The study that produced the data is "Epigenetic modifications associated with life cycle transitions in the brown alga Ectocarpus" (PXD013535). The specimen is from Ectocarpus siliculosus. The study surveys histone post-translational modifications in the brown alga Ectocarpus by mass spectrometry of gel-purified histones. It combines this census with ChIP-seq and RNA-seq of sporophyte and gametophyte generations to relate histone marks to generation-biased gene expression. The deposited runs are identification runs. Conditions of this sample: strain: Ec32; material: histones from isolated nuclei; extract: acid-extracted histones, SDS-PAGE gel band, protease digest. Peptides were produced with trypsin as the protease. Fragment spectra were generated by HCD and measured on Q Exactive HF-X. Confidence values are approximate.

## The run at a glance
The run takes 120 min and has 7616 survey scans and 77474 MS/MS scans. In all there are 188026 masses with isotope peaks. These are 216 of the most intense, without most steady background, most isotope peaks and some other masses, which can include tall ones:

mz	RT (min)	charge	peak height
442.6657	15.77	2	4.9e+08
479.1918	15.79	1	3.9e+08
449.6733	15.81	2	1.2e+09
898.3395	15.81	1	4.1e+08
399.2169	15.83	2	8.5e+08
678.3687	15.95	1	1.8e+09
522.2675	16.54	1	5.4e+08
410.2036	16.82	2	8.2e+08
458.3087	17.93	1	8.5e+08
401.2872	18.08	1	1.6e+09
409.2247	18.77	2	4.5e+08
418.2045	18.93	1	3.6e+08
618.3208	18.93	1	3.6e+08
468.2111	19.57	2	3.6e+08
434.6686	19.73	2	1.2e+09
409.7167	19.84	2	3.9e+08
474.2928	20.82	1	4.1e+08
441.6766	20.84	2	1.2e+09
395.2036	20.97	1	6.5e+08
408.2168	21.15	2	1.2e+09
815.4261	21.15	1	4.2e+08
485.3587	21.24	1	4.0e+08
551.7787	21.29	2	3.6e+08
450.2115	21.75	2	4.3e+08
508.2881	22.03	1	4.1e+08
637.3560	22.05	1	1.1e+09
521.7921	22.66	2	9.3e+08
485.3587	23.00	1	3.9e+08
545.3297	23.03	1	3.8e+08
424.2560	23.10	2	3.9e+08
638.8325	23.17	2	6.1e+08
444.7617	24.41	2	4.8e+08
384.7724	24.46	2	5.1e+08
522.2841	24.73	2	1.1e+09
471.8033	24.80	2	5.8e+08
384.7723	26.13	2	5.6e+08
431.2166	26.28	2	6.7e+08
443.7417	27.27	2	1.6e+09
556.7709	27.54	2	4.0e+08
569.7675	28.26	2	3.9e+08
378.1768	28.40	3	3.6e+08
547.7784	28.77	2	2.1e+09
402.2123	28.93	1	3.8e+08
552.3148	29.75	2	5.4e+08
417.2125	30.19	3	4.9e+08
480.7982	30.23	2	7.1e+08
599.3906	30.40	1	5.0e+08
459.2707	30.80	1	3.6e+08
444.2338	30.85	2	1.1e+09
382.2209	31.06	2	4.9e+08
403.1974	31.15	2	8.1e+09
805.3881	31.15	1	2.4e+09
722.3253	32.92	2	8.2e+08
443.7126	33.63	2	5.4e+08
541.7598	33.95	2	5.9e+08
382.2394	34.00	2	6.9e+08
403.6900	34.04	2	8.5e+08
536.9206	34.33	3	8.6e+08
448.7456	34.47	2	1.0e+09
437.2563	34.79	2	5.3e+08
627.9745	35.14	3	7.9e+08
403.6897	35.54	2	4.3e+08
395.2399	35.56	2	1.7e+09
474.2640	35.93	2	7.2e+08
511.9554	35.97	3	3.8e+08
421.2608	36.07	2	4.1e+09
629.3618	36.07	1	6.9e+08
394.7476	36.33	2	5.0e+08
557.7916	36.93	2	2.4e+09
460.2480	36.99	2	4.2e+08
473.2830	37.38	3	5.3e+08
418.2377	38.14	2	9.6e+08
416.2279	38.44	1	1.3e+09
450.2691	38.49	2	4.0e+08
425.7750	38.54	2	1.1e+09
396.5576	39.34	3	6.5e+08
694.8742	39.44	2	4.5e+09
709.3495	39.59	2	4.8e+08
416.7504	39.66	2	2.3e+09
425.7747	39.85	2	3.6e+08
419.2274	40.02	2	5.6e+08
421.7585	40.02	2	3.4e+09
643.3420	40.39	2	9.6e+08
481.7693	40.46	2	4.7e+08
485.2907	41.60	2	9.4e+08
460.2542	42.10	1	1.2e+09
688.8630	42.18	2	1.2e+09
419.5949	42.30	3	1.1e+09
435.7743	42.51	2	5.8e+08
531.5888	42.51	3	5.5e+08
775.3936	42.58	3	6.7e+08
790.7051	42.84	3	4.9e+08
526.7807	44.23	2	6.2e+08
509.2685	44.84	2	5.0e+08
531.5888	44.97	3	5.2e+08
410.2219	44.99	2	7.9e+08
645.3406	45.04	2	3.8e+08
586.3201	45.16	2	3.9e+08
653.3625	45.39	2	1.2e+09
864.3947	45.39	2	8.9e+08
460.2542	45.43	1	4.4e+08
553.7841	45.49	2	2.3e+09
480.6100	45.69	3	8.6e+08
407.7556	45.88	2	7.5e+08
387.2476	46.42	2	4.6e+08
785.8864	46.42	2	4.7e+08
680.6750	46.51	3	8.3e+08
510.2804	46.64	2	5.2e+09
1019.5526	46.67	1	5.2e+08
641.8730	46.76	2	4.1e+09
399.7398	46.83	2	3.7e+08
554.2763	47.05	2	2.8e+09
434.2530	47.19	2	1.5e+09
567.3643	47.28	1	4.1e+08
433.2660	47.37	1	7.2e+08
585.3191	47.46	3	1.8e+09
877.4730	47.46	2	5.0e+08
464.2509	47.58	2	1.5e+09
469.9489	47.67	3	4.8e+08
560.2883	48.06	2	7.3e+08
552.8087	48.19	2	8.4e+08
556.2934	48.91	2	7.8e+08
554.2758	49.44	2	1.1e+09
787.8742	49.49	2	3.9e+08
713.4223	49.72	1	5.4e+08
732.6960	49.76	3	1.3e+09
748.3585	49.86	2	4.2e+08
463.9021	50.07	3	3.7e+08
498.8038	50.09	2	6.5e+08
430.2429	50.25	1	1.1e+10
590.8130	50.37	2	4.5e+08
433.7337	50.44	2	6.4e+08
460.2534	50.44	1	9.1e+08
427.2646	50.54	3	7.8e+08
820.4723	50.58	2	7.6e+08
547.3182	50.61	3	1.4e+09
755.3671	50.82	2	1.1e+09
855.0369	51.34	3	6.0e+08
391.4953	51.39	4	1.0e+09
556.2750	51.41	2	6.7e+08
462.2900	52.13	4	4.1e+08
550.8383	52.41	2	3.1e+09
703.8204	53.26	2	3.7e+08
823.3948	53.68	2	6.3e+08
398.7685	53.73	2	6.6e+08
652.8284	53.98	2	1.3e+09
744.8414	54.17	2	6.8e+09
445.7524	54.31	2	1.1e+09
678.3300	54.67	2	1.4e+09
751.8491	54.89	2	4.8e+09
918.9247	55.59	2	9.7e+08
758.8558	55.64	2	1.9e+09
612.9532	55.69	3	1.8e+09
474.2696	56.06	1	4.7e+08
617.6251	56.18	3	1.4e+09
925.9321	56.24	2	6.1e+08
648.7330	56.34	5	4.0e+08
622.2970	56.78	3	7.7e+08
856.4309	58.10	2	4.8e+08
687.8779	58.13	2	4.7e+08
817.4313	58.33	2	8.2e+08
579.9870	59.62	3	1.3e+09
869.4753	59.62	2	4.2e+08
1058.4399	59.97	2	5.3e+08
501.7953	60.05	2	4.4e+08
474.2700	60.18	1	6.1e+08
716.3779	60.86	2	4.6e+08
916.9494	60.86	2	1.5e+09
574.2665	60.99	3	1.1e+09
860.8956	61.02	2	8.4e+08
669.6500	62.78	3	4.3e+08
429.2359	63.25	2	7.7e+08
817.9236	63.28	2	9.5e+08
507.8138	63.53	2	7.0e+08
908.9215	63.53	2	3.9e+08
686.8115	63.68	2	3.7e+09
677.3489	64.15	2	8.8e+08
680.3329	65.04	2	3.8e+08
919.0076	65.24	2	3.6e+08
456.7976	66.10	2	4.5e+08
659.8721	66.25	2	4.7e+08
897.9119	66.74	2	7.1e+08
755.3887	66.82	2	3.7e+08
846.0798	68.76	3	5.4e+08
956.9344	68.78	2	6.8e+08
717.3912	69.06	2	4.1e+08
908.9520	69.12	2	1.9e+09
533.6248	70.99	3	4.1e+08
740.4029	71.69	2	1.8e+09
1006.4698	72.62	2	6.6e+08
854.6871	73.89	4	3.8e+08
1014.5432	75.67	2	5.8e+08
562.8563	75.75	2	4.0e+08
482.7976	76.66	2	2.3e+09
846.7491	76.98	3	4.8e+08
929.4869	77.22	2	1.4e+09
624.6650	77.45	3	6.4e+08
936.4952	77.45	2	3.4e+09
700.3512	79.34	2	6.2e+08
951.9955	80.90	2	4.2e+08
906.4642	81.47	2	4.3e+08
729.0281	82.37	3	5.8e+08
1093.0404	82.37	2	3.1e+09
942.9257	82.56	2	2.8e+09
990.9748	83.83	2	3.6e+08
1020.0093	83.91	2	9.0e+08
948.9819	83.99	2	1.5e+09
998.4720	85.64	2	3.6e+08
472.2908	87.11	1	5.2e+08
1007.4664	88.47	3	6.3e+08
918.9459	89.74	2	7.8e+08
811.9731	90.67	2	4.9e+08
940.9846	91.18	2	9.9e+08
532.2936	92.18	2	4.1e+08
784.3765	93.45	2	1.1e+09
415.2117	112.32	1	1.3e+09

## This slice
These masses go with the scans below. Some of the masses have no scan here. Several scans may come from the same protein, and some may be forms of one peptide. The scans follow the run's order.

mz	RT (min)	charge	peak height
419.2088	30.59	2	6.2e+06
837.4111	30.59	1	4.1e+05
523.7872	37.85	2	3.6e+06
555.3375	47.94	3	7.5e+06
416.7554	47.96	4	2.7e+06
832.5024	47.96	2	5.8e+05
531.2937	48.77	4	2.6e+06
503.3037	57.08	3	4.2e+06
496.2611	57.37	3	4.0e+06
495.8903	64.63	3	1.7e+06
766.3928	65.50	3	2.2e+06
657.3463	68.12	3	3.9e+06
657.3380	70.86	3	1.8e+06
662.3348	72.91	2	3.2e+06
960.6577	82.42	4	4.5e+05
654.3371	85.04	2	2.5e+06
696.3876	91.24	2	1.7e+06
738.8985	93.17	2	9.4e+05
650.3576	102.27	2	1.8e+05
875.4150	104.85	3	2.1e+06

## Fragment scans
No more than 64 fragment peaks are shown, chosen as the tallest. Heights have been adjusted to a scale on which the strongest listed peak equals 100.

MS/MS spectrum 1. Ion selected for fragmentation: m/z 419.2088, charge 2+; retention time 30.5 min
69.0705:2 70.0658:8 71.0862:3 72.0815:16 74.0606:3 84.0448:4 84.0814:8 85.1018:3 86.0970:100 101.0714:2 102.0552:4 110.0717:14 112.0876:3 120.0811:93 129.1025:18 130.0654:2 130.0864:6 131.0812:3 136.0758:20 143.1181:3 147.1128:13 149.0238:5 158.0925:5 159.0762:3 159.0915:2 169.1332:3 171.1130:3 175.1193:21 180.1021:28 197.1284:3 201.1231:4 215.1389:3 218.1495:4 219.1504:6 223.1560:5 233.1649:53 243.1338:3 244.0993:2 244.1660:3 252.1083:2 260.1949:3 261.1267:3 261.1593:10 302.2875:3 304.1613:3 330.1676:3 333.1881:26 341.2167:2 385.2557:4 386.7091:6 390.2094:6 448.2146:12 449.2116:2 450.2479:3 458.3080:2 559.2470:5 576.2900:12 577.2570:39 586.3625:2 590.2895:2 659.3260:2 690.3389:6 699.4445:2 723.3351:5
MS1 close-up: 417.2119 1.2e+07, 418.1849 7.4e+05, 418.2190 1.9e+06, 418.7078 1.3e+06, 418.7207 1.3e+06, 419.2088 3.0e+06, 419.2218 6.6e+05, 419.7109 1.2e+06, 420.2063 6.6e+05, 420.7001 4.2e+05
Fragment matches: T immonium (74.0606), E-H2O immonium (84.0448), L/I immonium (86.0970), E immonium (102.0552), R-NH3 immonium (112.0876), F immonium (120.0811), internal GT-CO (131.0812), y1-NH3 (158.0925), internal GT (159.0762), y1 (175.1193), internal LE-CO (215.1389), a2 (233.1649), internal LE (243.1338), b2 (261.1593), y3 (333.1881), y4 (448.2146), y5-H2O (559.2470), y5 (577.2570), y6 (690.3389)
Ranked matches: {"FLEDGTR": "98%"}

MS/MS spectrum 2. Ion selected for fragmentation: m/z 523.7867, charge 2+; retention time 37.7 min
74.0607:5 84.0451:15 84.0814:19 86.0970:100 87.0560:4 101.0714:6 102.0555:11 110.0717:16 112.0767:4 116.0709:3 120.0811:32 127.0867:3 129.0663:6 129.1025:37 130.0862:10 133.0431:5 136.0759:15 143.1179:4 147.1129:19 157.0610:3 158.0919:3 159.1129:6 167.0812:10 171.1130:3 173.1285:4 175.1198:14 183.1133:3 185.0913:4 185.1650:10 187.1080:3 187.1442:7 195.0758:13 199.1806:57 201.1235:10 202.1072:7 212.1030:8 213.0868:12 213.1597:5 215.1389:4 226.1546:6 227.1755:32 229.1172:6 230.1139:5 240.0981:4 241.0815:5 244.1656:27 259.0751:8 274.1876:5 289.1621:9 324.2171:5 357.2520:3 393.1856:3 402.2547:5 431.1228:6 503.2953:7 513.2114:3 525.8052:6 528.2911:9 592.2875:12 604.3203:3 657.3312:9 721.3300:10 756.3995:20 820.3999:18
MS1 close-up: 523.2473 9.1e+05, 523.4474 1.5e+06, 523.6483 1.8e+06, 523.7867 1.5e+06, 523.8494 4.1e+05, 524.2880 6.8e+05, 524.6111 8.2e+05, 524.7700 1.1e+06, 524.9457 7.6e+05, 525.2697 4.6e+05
Fragment matches: E-H2O immonium (84.0451), L/I immonium (86.0970), N immonium (87.0560), E immonium (102.0555), y1-NH3 (158.0919), y1 (175.1198), a2 (199.1806), b2 (227.1755), y5-CH4SO (528.2911), y5 (592.2875), y6-CH4SO (657.3312), y6 (721.3300), y7-CH4SO (756.3995), y7 (820.3999)
Ranked matches: {"IIVEGVNM(+15.99)R": "99%"}

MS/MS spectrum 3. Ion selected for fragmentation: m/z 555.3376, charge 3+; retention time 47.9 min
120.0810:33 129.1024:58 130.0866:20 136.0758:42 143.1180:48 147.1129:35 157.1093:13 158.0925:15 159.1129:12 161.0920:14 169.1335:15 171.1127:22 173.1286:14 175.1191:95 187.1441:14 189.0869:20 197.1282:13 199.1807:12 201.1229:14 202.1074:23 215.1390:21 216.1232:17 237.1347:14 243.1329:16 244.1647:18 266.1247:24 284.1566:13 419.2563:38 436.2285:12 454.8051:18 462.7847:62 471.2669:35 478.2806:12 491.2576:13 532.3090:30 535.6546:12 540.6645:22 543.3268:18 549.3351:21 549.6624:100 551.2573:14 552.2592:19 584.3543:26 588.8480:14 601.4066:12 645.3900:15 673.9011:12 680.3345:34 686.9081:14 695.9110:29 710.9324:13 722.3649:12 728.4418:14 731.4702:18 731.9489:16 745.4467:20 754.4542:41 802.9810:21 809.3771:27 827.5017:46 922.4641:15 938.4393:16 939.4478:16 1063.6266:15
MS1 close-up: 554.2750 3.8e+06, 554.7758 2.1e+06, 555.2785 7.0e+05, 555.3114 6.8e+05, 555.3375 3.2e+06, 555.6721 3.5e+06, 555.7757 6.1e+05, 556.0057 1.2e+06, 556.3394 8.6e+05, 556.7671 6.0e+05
Fragment matches: y1-H2O (157.1093), y1-NH3 (158.0925), y1 (175.1191), b8(2+) (419.2563), b5 (471.2669), b10(2+) (532.3090), p-H2O(3+) (549.3351), p-NH3(3+) (549.6624), b6 (584.3543), b11(2+) (588.8480), y5 (601.4066), b12(2+) (645.3900), b13-H2O(2+) (686.9081), b13(2+) (695.9110), y13(2+) (710.9324), b14(2+) (745.4467), y14(2+) (754.4542), y7 (827.5017), y9-NH3 (1063.6266)
Ranked matches: {"RSGAVIPRPEILTVR": "99%"}

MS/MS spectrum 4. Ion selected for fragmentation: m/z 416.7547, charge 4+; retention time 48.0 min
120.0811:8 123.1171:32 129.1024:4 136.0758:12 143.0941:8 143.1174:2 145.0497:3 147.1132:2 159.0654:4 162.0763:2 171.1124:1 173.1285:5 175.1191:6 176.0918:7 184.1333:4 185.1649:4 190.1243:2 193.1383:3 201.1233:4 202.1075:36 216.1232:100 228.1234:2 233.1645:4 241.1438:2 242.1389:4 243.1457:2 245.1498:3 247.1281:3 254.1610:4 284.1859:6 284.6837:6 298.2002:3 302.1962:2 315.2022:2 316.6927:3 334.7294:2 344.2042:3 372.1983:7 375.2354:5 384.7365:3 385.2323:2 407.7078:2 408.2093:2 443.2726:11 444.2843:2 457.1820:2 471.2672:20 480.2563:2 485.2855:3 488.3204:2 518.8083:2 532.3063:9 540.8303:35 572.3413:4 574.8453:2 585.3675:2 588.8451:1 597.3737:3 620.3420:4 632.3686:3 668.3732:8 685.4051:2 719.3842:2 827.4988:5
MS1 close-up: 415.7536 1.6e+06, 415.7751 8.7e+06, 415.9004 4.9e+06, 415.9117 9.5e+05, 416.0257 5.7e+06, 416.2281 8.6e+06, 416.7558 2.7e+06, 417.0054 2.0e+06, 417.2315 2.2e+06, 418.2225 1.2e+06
Same neutral mass as scan 3, at another charge and at about the same time. Recurring here: that scan's b5, b10(2+), b11(2+), y1 and y7.
Fragment matches: y1 (175.1191), a4 (344.2042), b4 (372.1983), y3 (375.2354), a5 (443.2726), b5 (471.2672), internal PRPE (480.2563), y4 (488.3204), b10(2+) (532.3063), y9(2+) (540.8303), b11(2+) (588.8451), y10(2+) (597.3737), y7 (827.4988)
Ranked matches: {"RSGAVIPRPEILTVR": "99%"}

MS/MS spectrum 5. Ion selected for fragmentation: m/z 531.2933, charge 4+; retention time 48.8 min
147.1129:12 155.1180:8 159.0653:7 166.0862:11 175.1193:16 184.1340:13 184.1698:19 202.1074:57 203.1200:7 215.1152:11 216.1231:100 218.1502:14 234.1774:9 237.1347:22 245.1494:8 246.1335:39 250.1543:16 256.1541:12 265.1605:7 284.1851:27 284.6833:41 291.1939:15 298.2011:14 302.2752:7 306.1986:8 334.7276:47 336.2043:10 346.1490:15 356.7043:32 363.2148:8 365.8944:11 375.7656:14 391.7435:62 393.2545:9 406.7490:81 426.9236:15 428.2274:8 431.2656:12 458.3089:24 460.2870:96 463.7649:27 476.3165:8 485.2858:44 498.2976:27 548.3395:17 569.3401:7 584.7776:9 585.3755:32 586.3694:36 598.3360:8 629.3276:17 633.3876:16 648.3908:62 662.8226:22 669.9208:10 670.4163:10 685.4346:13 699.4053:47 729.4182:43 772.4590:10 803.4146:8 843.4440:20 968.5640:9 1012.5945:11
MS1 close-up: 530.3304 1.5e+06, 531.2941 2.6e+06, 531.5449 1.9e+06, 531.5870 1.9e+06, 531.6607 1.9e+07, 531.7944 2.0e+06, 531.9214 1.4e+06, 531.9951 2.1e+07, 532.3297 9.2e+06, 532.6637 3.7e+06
Fragment matches: y1 (175.1193), b2 (237.1347), b3 (336.2043), y4 (458.3089), y5-NH3 (569.3401), b11(2+) (584.7776), y5 (586.3694), b13(2+) (662.8226), y6 (685.4346)
Ranked matches: {"VHVVN(+0.98)GHHTGEVGIVQAVIR": "80%", "another sequence or form": "20%"}

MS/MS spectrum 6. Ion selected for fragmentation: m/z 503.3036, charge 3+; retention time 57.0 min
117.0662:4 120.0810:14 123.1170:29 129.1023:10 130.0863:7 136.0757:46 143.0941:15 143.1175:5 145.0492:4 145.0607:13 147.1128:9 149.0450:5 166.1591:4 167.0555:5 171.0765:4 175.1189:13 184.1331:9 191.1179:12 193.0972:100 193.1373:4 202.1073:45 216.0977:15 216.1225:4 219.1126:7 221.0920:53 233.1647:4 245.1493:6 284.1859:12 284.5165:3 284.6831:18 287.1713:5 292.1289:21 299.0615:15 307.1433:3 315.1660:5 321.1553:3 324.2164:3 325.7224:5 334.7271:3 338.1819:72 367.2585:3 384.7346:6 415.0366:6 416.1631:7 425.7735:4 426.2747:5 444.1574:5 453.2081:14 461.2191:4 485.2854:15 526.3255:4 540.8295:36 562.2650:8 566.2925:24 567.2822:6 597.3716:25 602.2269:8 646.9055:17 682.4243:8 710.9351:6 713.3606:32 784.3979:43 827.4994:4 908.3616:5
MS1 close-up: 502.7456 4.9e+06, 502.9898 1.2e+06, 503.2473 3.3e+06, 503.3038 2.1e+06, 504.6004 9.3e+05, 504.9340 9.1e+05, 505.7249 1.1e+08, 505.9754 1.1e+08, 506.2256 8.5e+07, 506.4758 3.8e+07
Relative to scan 4, this peptide measures about 156.10 Da lighter. The peaks in common include that scan's y1, y7, y9(2+) and y10(2+). Moved by the same mass: scan 4's b4 to 216.0977 (b3 here), b5 to 315.1660 (b4 here).
Fragment matches: a2 (117.0662), b2 (145.0607), y1 (175.1189), b3 (216.0977), a4 (287.1713), b4 (315.1660), y9(2+) (540.8295), y10(2+) (597.3716), y11(2+) (646.9055), y12(2+) (682.4243), y13(2+) (710.9351), y7 (827.4994)
Ranked matches: {"SGAVIPRPEILTVR": "99%"}
Likely also present: GYAFIDYR [z=2] - b2 (221.0920), b3 (292.1289), y2 (338.1819), y3 (453.2081), y4 (566.2925), y5 (713.3606), y6 (784.3979)

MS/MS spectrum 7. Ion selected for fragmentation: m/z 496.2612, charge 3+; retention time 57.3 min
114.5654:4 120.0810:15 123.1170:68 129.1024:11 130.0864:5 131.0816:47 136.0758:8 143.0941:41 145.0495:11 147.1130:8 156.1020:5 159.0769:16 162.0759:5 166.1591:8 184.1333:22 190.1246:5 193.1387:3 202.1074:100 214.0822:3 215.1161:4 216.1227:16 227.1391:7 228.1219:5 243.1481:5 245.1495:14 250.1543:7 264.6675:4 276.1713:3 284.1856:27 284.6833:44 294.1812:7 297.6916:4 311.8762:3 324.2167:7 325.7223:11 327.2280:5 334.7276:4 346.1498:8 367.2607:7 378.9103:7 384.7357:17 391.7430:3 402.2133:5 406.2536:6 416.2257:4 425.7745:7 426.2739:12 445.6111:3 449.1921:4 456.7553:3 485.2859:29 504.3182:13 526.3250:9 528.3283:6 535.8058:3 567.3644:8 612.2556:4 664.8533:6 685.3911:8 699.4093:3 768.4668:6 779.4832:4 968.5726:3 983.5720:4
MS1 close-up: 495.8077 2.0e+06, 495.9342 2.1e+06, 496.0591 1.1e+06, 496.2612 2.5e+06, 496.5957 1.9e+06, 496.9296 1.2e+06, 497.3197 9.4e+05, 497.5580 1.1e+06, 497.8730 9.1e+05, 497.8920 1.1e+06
Fragment matches: F immonium (120.0810), y1-H2O (129.1024), y1-NH3 (130.0864), a2 (131.0816), y1 (147.1130), b2 (159.0769), y2-H2O (276.1713), y2 (294.1812), y4 (504.3182), y9(2+) (535.8058), y13(2+) (664.8533), y6 (779.4832), y8 (983.5720)
Ranked matches: {"SAGGGSSGFFKPLFK": "99%"}

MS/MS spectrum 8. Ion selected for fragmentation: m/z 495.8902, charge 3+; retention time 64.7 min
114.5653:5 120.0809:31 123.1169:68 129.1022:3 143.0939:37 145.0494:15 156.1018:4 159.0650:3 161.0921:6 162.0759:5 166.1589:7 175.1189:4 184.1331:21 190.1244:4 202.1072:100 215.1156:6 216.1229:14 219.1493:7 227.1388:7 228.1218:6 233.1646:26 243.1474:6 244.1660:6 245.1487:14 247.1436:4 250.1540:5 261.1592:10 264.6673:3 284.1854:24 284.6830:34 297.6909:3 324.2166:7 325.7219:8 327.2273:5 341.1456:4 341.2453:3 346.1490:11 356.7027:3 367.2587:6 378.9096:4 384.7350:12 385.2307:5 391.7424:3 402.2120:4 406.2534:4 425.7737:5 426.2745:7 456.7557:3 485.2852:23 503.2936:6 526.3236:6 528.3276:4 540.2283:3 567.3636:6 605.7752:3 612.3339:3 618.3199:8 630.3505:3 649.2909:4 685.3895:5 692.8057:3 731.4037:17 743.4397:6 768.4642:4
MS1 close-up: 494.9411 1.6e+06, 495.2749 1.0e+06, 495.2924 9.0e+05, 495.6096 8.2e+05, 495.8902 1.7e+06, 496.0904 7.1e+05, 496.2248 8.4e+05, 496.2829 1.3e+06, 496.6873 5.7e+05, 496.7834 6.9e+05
Fragment matches: no ion series assigned
Ranked matches: no peptide assigned

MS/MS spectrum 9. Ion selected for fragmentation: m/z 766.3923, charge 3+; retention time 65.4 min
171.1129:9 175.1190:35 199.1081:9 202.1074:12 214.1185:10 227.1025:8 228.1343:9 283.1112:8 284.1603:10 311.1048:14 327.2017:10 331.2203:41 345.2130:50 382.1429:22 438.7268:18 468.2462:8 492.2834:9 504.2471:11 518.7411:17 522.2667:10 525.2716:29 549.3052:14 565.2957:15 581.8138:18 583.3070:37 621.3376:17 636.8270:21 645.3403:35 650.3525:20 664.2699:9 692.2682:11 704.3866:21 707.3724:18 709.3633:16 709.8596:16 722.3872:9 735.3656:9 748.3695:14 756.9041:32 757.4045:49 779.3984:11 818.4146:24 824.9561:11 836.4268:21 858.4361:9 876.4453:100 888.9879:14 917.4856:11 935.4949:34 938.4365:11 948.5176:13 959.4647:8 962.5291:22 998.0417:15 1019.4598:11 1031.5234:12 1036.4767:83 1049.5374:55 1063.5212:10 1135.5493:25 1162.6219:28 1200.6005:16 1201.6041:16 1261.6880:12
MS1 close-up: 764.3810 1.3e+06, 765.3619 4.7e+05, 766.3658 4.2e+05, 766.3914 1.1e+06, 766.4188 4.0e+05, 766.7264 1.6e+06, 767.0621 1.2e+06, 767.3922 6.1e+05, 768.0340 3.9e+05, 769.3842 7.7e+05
Fragment matches: internal PT-CO (171.1129), internal PT (199.1081), internal NV (214.1185), internal PE (227.1025), internal NL (228.1343), y3-H2O (327.2017), y3 (345.2130), y8(2+) (438.7268), b9(2+) (468.2462), y4 (492.2834), y9(2+) (518.7411), b5 (522.2667), b10(2+) (525.2716), y5 (549.3052), b11(2+) (581.8138), b6 (621.3376), y6 (650.3525), b7 (722.3872), y7 (779.3984), b8-H2O (818.4146), b8 (836.4268), y8-H2O (858.4361), y8 (876.4453), b9-H2O (917.4856), b9 (935.4949), y9-NH3 (1019.4598), b10-H2O (1031.5234), y9 (1036.4767), b10 (1049.5374), y10 (1135.5493), b11 (1162.6219), b12 (1261.6880)
Ranked matches: {"EAAIHVTNVNLVC(+57.02)PETGFPTK": "99%"}

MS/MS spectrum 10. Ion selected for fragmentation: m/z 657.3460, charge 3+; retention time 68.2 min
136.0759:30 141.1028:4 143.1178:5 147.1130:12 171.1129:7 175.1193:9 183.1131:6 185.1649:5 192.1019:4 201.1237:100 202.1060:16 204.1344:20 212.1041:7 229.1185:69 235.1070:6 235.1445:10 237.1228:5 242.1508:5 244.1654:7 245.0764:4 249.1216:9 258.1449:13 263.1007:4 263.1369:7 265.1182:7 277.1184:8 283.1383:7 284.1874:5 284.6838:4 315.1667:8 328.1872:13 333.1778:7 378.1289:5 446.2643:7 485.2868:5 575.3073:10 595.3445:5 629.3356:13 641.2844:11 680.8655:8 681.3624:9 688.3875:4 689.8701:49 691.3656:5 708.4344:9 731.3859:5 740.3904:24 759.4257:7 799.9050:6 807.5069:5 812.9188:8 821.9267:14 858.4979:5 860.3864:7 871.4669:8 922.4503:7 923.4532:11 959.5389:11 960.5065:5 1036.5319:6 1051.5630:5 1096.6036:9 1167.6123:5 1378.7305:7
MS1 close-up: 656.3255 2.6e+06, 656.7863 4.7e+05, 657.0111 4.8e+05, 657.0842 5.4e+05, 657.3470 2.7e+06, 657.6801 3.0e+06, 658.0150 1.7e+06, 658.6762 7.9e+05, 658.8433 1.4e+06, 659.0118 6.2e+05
Fragment matches: Y immonium (136.0759), y1 (147.1130), y3(2+) (237.1228), b3 (258.1449), b15-NH3(2+) (740.3904), y14(2+) (799.9050), b16-NH3(2+) (821.9267), y6 (860.3864)
Ranked matches: {"SGIIGALNNGLVHYSYYK as its M+1 isotope": "45%", "another sequence or form": "55%"}

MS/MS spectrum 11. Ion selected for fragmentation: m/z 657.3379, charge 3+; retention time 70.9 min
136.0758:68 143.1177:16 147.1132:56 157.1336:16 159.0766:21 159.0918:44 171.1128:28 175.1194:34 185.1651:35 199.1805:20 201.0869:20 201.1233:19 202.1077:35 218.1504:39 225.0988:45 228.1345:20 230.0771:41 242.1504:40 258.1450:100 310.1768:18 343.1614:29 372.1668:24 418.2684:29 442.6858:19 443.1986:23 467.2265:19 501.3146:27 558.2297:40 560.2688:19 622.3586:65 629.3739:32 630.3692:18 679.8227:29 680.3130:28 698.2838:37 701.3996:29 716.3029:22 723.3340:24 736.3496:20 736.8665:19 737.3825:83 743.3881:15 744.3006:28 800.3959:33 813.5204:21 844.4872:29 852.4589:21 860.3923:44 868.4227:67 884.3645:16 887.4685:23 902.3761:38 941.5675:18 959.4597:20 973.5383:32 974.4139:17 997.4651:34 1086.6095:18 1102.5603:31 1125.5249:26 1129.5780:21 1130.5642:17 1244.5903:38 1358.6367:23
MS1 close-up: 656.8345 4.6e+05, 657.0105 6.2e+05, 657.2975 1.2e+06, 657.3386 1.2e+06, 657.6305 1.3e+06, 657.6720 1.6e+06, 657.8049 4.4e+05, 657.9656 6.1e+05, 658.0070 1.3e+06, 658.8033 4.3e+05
Fragment matches: Y immonium (136.0758), y1 (147.1132), internal IGA (242.1504), b3 (258.1450), y2 (310.1768), internal LNN(+0.98) (343.1614), y4 (560.2688), y11(2+) (679.8227), y5 (723.3340), y14(2+) (800.3959), y6 (860.3923), y7 (959.4597), y9 (1129.5780), y10 (1244.5903), y11 (1358.6367)
Ranked matches: {"SGIIGALNN(+0.98)GLVHYSYYK": "95%"}

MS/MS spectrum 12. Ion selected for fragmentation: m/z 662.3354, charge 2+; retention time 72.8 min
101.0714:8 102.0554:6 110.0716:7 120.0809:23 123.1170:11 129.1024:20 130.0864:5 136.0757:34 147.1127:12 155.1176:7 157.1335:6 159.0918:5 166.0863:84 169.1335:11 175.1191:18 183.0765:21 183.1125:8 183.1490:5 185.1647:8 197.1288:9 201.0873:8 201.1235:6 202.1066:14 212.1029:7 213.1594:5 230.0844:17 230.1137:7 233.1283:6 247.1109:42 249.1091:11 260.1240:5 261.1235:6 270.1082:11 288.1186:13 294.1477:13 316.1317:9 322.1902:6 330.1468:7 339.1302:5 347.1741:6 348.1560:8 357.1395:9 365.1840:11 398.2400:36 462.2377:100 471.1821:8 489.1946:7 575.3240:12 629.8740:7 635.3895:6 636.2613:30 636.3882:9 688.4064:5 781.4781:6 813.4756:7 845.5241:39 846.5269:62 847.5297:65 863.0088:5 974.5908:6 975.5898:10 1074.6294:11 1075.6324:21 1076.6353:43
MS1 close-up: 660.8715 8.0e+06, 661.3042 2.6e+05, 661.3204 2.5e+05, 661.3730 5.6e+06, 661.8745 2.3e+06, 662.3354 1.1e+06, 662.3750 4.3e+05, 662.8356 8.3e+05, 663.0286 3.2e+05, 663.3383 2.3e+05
Fragment matches: a1 (102.0554), F immonium (120.0809), y1-H2O (129.1024), y1-NH3 (130.0864), y1 (147.1127), b2-H2O (183.0765), b2 (201.0873), a3 (260.1240), b3-H2O (270.1082), b3 (288.1186), y2 (294.1477), internal PAM(+15.99) (316.1317), y3-H2O (347.1741), y3-NH3 (348.1560), b4-H2O (357.1395), y3 (365.1840), y4-CH4SO (398.2400), y4 (462.2377), b5-H2O (471.1821), b5 (489.1946), y5 (575.3240), b6 (636.2613), y6 (688.4064)
Ranked matches: {"(+42.01)-SASSNFLIPAM(+15.99)K": "99%"}

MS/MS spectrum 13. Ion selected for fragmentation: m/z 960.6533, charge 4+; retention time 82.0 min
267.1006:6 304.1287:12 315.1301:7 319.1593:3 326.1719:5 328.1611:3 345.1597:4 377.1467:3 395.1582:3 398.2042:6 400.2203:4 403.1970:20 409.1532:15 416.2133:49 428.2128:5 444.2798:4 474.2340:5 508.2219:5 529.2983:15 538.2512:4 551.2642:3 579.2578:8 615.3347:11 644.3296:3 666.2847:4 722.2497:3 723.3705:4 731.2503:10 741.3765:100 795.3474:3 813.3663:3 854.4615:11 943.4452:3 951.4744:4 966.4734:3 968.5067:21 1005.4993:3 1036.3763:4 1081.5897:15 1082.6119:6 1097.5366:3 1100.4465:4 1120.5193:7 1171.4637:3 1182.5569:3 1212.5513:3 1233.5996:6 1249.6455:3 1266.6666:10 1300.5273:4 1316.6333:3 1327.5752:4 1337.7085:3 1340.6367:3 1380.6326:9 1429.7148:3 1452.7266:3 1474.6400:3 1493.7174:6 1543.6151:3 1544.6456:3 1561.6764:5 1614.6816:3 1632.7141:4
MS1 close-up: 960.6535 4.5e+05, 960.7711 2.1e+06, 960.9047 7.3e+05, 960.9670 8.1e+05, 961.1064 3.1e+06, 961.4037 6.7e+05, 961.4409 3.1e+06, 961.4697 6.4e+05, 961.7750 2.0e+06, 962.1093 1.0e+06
Fragment matches: no ion series assigned
Ranked matches: unidentified
Some peaks fit a peptide that may have been co-isolated: AGADIIM(+15.99)LDNFEPEELK [z=2] - b4 (315.1301), b5 (428.2128), y5 (615.3347), y9 (1120.5193), y10 (1233.5996), y11 (1380.6326), y12 (1493.7174)

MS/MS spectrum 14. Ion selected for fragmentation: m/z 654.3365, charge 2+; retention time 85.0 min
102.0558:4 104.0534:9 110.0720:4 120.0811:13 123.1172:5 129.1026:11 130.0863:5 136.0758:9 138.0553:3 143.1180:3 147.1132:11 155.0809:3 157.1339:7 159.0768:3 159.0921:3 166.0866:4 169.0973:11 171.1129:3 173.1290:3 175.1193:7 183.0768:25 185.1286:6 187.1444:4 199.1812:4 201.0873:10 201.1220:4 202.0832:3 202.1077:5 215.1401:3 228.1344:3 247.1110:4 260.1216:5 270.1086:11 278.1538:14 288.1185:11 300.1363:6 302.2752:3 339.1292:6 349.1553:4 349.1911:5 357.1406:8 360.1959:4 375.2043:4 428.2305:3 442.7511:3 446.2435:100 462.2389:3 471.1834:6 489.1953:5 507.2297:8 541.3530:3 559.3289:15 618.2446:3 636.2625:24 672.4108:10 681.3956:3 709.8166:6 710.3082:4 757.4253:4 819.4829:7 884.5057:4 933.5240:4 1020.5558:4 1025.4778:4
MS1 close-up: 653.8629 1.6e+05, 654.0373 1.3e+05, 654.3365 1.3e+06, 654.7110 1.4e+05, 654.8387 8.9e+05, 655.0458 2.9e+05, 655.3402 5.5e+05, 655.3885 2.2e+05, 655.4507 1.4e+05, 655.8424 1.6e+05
Compared with scan 12, this peptide measures about 16.00 Da lighter. The peaks in common include scan 12's b2, b3, b5, b6 and y1. Moved by the same mass: that scan's y2 to 278.1538, y3 to 349.1911, y4 to 446.2435, y5 to 559.3289, y6 to 672.4108.
Fragment matches: a1 (102.0558), M immonium (104.0534), F immonium (120.0811), y1-H2O (129.1026), y1-NH3 (130.0863), y1 (147.1132), internal AS (159.0768), internal PA (169.0973), b2-H2O (183.0768), b2 (201.0873), internal SN (202.0832), a3 (260.1216), b3-H2O (270.1086), y2 (278.1538), b3 (288.1185), internal PAM (300.1363), y3 (349.1911), b4-H2O (357.1406), internal NFL (375.2043), y4-H2O (428.2305), y4 (446.2435), internal SNFL (462.2389), b5-H2O (471.1834), b5 (489.1953), y5 (559.3289), b6 (636.2625), y6 (672.4108), y7 (819.4829), y8 (933.5240), y9 (1020.5558)
Ranked matches: {"(+42.01)-SASSNFLIPAMK": "99%"}

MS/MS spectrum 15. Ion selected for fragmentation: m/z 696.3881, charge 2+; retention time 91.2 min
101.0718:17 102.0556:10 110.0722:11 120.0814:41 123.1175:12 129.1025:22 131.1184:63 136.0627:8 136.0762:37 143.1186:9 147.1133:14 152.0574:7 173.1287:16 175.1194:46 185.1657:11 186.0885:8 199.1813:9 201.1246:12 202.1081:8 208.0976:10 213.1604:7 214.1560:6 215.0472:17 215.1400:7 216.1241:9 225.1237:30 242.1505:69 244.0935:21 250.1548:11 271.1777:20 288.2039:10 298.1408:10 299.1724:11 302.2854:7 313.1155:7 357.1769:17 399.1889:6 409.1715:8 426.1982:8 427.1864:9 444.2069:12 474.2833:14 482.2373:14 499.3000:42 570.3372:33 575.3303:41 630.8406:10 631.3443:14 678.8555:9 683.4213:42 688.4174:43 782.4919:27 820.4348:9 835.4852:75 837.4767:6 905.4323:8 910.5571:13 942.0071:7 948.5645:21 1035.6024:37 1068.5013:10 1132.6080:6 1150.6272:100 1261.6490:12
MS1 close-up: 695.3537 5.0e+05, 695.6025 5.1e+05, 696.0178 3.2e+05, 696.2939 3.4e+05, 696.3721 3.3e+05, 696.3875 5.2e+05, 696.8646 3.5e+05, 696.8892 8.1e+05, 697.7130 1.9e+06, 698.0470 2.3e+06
Fragment matches: Q immonium (101.0718), F immonium (120.0814), internal SL-CO (173.1287), y1 (175.1194), internal SL (201.1246), a2 (214.1560), internal LT (215.1400), b2-NH3 (225.1237), b2 (242.1505), internal QD (244.0935), y2-NH3 (271.1777), y2 (288.2039), b3 (357.1769), b4-H2O (426.1982), b4-NH3 (427.1864), b4 (444.2069), y3 (474.2833), y4 (575.3303), y10-H2O(2+) (630.8406), y10-H2O(2+)+i (631.3443), y5 (688.4174), y6 (835.4852), y7 (948.5645), y8 (1035.6024), y9-H2O (1132.6080), y9 (1150.6272), y10-NH3 (1261.6490)
Ranked matches: {"LQDSLFLTWIR": "99%"}

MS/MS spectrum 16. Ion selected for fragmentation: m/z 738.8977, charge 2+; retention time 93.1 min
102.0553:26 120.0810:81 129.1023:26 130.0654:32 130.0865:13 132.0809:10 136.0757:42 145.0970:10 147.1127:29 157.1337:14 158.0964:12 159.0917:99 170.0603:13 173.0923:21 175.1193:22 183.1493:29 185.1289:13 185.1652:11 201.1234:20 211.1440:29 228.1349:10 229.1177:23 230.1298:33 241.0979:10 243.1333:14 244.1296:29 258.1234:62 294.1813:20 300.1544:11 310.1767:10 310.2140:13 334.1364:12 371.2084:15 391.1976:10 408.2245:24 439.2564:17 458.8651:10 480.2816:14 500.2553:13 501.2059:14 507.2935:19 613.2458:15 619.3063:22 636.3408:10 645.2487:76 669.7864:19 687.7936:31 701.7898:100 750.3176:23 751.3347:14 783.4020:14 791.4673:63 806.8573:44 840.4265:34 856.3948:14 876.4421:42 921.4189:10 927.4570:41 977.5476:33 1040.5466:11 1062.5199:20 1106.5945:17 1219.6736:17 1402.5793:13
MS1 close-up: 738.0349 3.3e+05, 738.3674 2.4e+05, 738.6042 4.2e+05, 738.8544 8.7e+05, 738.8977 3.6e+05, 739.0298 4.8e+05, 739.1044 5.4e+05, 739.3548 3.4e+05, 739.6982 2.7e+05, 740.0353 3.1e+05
Fragment matches: E immonium (102.0553), y1-H2O (129.1023), y1-NH3 (130.0865), Y immonium (136.0757), y1 (147.1127), W immonium (159.0917), a2 (230.1298), b2 (258.1234), y2 (310.1767), b3 (371.2084), y4 (480.2816), b4 (500.2553), y7 (791.4673), y8 (977.5476), y9 (1106.5945), y10 (1219.6736)
Ranked matches: {"WALEWPTIGLYK": "99%"}
Likely also present: RNDDLHM(+15.99)DM(+15.99)EIPLVEALSGFEVNFK [z=4] - y2 (294.1813), y3 (408.2245), b4 (501.2059), y4 (507.2935), y5 (636.3408), y6 (783.4020), y7 (840.4265), y8 (927.4570), y9 (1040.5466), b11 (1402.5793)

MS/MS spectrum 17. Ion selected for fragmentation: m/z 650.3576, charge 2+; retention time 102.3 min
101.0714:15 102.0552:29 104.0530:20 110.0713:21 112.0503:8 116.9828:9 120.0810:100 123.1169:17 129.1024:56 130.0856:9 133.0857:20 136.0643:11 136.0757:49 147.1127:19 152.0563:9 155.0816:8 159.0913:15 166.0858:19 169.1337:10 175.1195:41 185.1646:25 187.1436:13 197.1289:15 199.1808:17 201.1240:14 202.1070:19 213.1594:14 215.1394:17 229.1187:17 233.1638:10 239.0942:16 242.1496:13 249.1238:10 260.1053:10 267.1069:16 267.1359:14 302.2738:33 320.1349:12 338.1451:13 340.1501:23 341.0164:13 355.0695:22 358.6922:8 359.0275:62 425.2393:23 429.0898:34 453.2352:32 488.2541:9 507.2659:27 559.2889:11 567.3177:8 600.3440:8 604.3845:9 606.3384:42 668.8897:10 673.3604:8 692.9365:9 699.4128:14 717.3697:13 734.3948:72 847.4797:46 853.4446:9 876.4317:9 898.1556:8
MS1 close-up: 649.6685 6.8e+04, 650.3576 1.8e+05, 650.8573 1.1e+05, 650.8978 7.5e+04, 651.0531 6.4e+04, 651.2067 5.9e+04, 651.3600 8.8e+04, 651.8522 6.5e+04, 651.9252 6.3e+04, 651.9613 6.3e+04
Fragment matches: Q immonium (101.0714), F immonium (120.0810), y1 (175.1195), a2 (197.1289), b3 (340.1501), a4 (425.2393), b4 (453.2352), y4 (507.2659), y5 (606.3384), y6-NH3 (717.3697), y6 (734.3948), y7 (847.4797)
Ranked matches: {"(-17.03)-QLDLLQVNAFR": "99%"}

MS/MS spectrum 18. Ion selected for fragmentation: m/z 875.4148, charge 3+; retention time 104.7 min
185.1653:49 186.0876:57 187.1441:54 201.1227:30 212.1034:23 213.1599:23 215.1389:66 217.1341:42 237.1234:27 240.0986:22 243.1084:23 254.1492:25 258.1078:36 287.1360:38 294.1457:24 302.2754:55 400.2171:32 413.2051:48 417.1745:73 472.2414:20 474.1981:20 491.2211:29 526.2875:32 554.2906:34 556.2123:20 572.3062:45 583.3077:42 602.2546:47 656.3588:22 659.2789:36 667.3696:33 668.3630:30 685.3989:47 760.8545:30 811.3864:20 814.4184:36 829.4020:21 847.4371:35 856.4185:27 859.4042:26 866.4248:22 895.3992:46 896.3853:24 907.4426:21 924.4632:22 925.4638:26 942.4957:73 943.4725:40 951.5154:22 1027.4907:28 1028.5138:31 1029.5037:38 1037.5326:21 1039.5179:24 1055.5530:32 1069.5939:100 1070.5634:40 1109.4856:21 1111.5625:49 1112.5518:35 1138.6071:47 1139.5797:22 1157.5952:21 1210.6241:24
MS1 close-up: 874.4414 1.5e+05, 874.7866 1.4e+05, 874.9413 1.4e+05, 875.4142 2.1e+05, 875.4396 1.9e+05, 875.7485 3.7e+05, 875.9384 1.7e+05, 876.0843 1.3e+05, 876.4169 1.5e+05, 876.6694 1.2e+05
Fragment matches: no ion series assigned
Ranked matches: not identified

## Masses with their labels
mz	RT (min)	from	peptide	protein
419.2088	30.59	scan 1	FLEDGTR	Large ribosomal subunit protein uL24 C-terminal domain-containing protein (D7FZ79)
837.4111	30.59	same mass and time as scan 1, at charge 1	FLEDGTR	Large ribosomal subunit protein uL24 C-terminal domain-containing protein (D7FZ79)
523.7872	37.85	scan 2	IIVEGVNM(+15.99)R	Large ribosomal subunit protein uL24 C-terminal domain-containing protein (D7FZ79)
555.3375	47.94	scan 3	RSGAVIPRPEILTVR	Large ribosomal subunit protein uL24 C-terminal domain-containing protein (D7FZ79)
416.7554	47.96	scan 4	RSGAVIPRPEILTVR	Large ribosomal subunit protein uL24 C-terminal domain-containing protein (D7FZ79)
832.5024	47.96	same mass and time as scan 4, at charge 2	RSGAVIPRPEILTVR	Large ribosomal subunit protein uL24 C-terminal domain-containing protein (D7FZ79)
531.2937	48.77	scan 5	VHVVN(+0.98)GHHTGEVGIVQAVIR (uncertain)	Large ribosomal subunit protein uL24 C-terminal domain-containing protein (D7FZ79), if the peptide is right
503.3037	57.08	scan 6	SGAVIPRPEILTVR	Large ribosomal subunit protein uL24 C-terminal domain-containing protein (D7FZ79)
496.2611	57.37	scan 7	SAGGGSSGFFKPLFK	Protein required for ethanol metabolism (D7FVM5)
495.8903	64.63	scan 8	not assigned	-
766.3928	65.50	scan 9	EAAIHVTNVNLVC(+57.02)PETGFPTK	Large ribosomal subunit protein uL24 C-terminal domain-containing protein (D7FZ79)
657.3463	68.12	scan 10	SGIIGALNNGLVHYSYYK as its M+1 isotope (only a guess)	Protein required for ethanol metabolism (D7FVM5), if the peptide is right
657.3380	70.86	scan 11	SGIIGALNN(+0.98)GLVHYSYYK	Protein required for ethanol metabolism (D7FVM5)
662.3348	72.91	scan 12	(+42.01)-SASSNFLIPAM(+15.99)K	Large ribosomal subunit protein uL24 C-terminal domain-containing protein (D7FZ79)
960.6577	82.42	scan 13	not assigned	-
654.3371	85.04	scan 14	(+42.01)-SASSNFLIPAMK	Large ribosomal subunit protein uL24 C-terminal domain-containing protein (D7FZ79)
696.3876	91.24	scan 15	LQDSLFLTWIR	Protein required for ethanol metabolism (D7FVM5)
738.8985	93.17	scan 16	WALEWPTIGLYK	Protein required for ethanol metabolism (D7FVM5)
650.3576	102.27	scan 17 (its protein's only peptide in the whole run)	(-17.03)-QLDLLQVNAFR	Glcerophosphoryl diester phosphodiesterase (D8LEM7) (rests on one peptide)
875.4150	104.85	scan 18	not assigned	-

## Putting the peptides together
- Scans 1, 2, 3, 4, 6, 9, 12 and 14: 6 peptides of Large ribosomal subunit protein uL24 C-terminal domain-containing protein (Esi_0357_0010, D7FZ79). These scans cover residues 2-13, 69-77, 95-115, 120-126 and 132-146 of its 181 residues. Scan 5 may belong here too.
- Scans 7, 11, 15 and 16: 4 peptides of Protein required for ethanol metabolism (Esi_0295_0043, D7FVM5). These scans cover residues 103-117, 246-263, 296-307 and 329-339 of its 396 residues. Scan 10 may belong here too.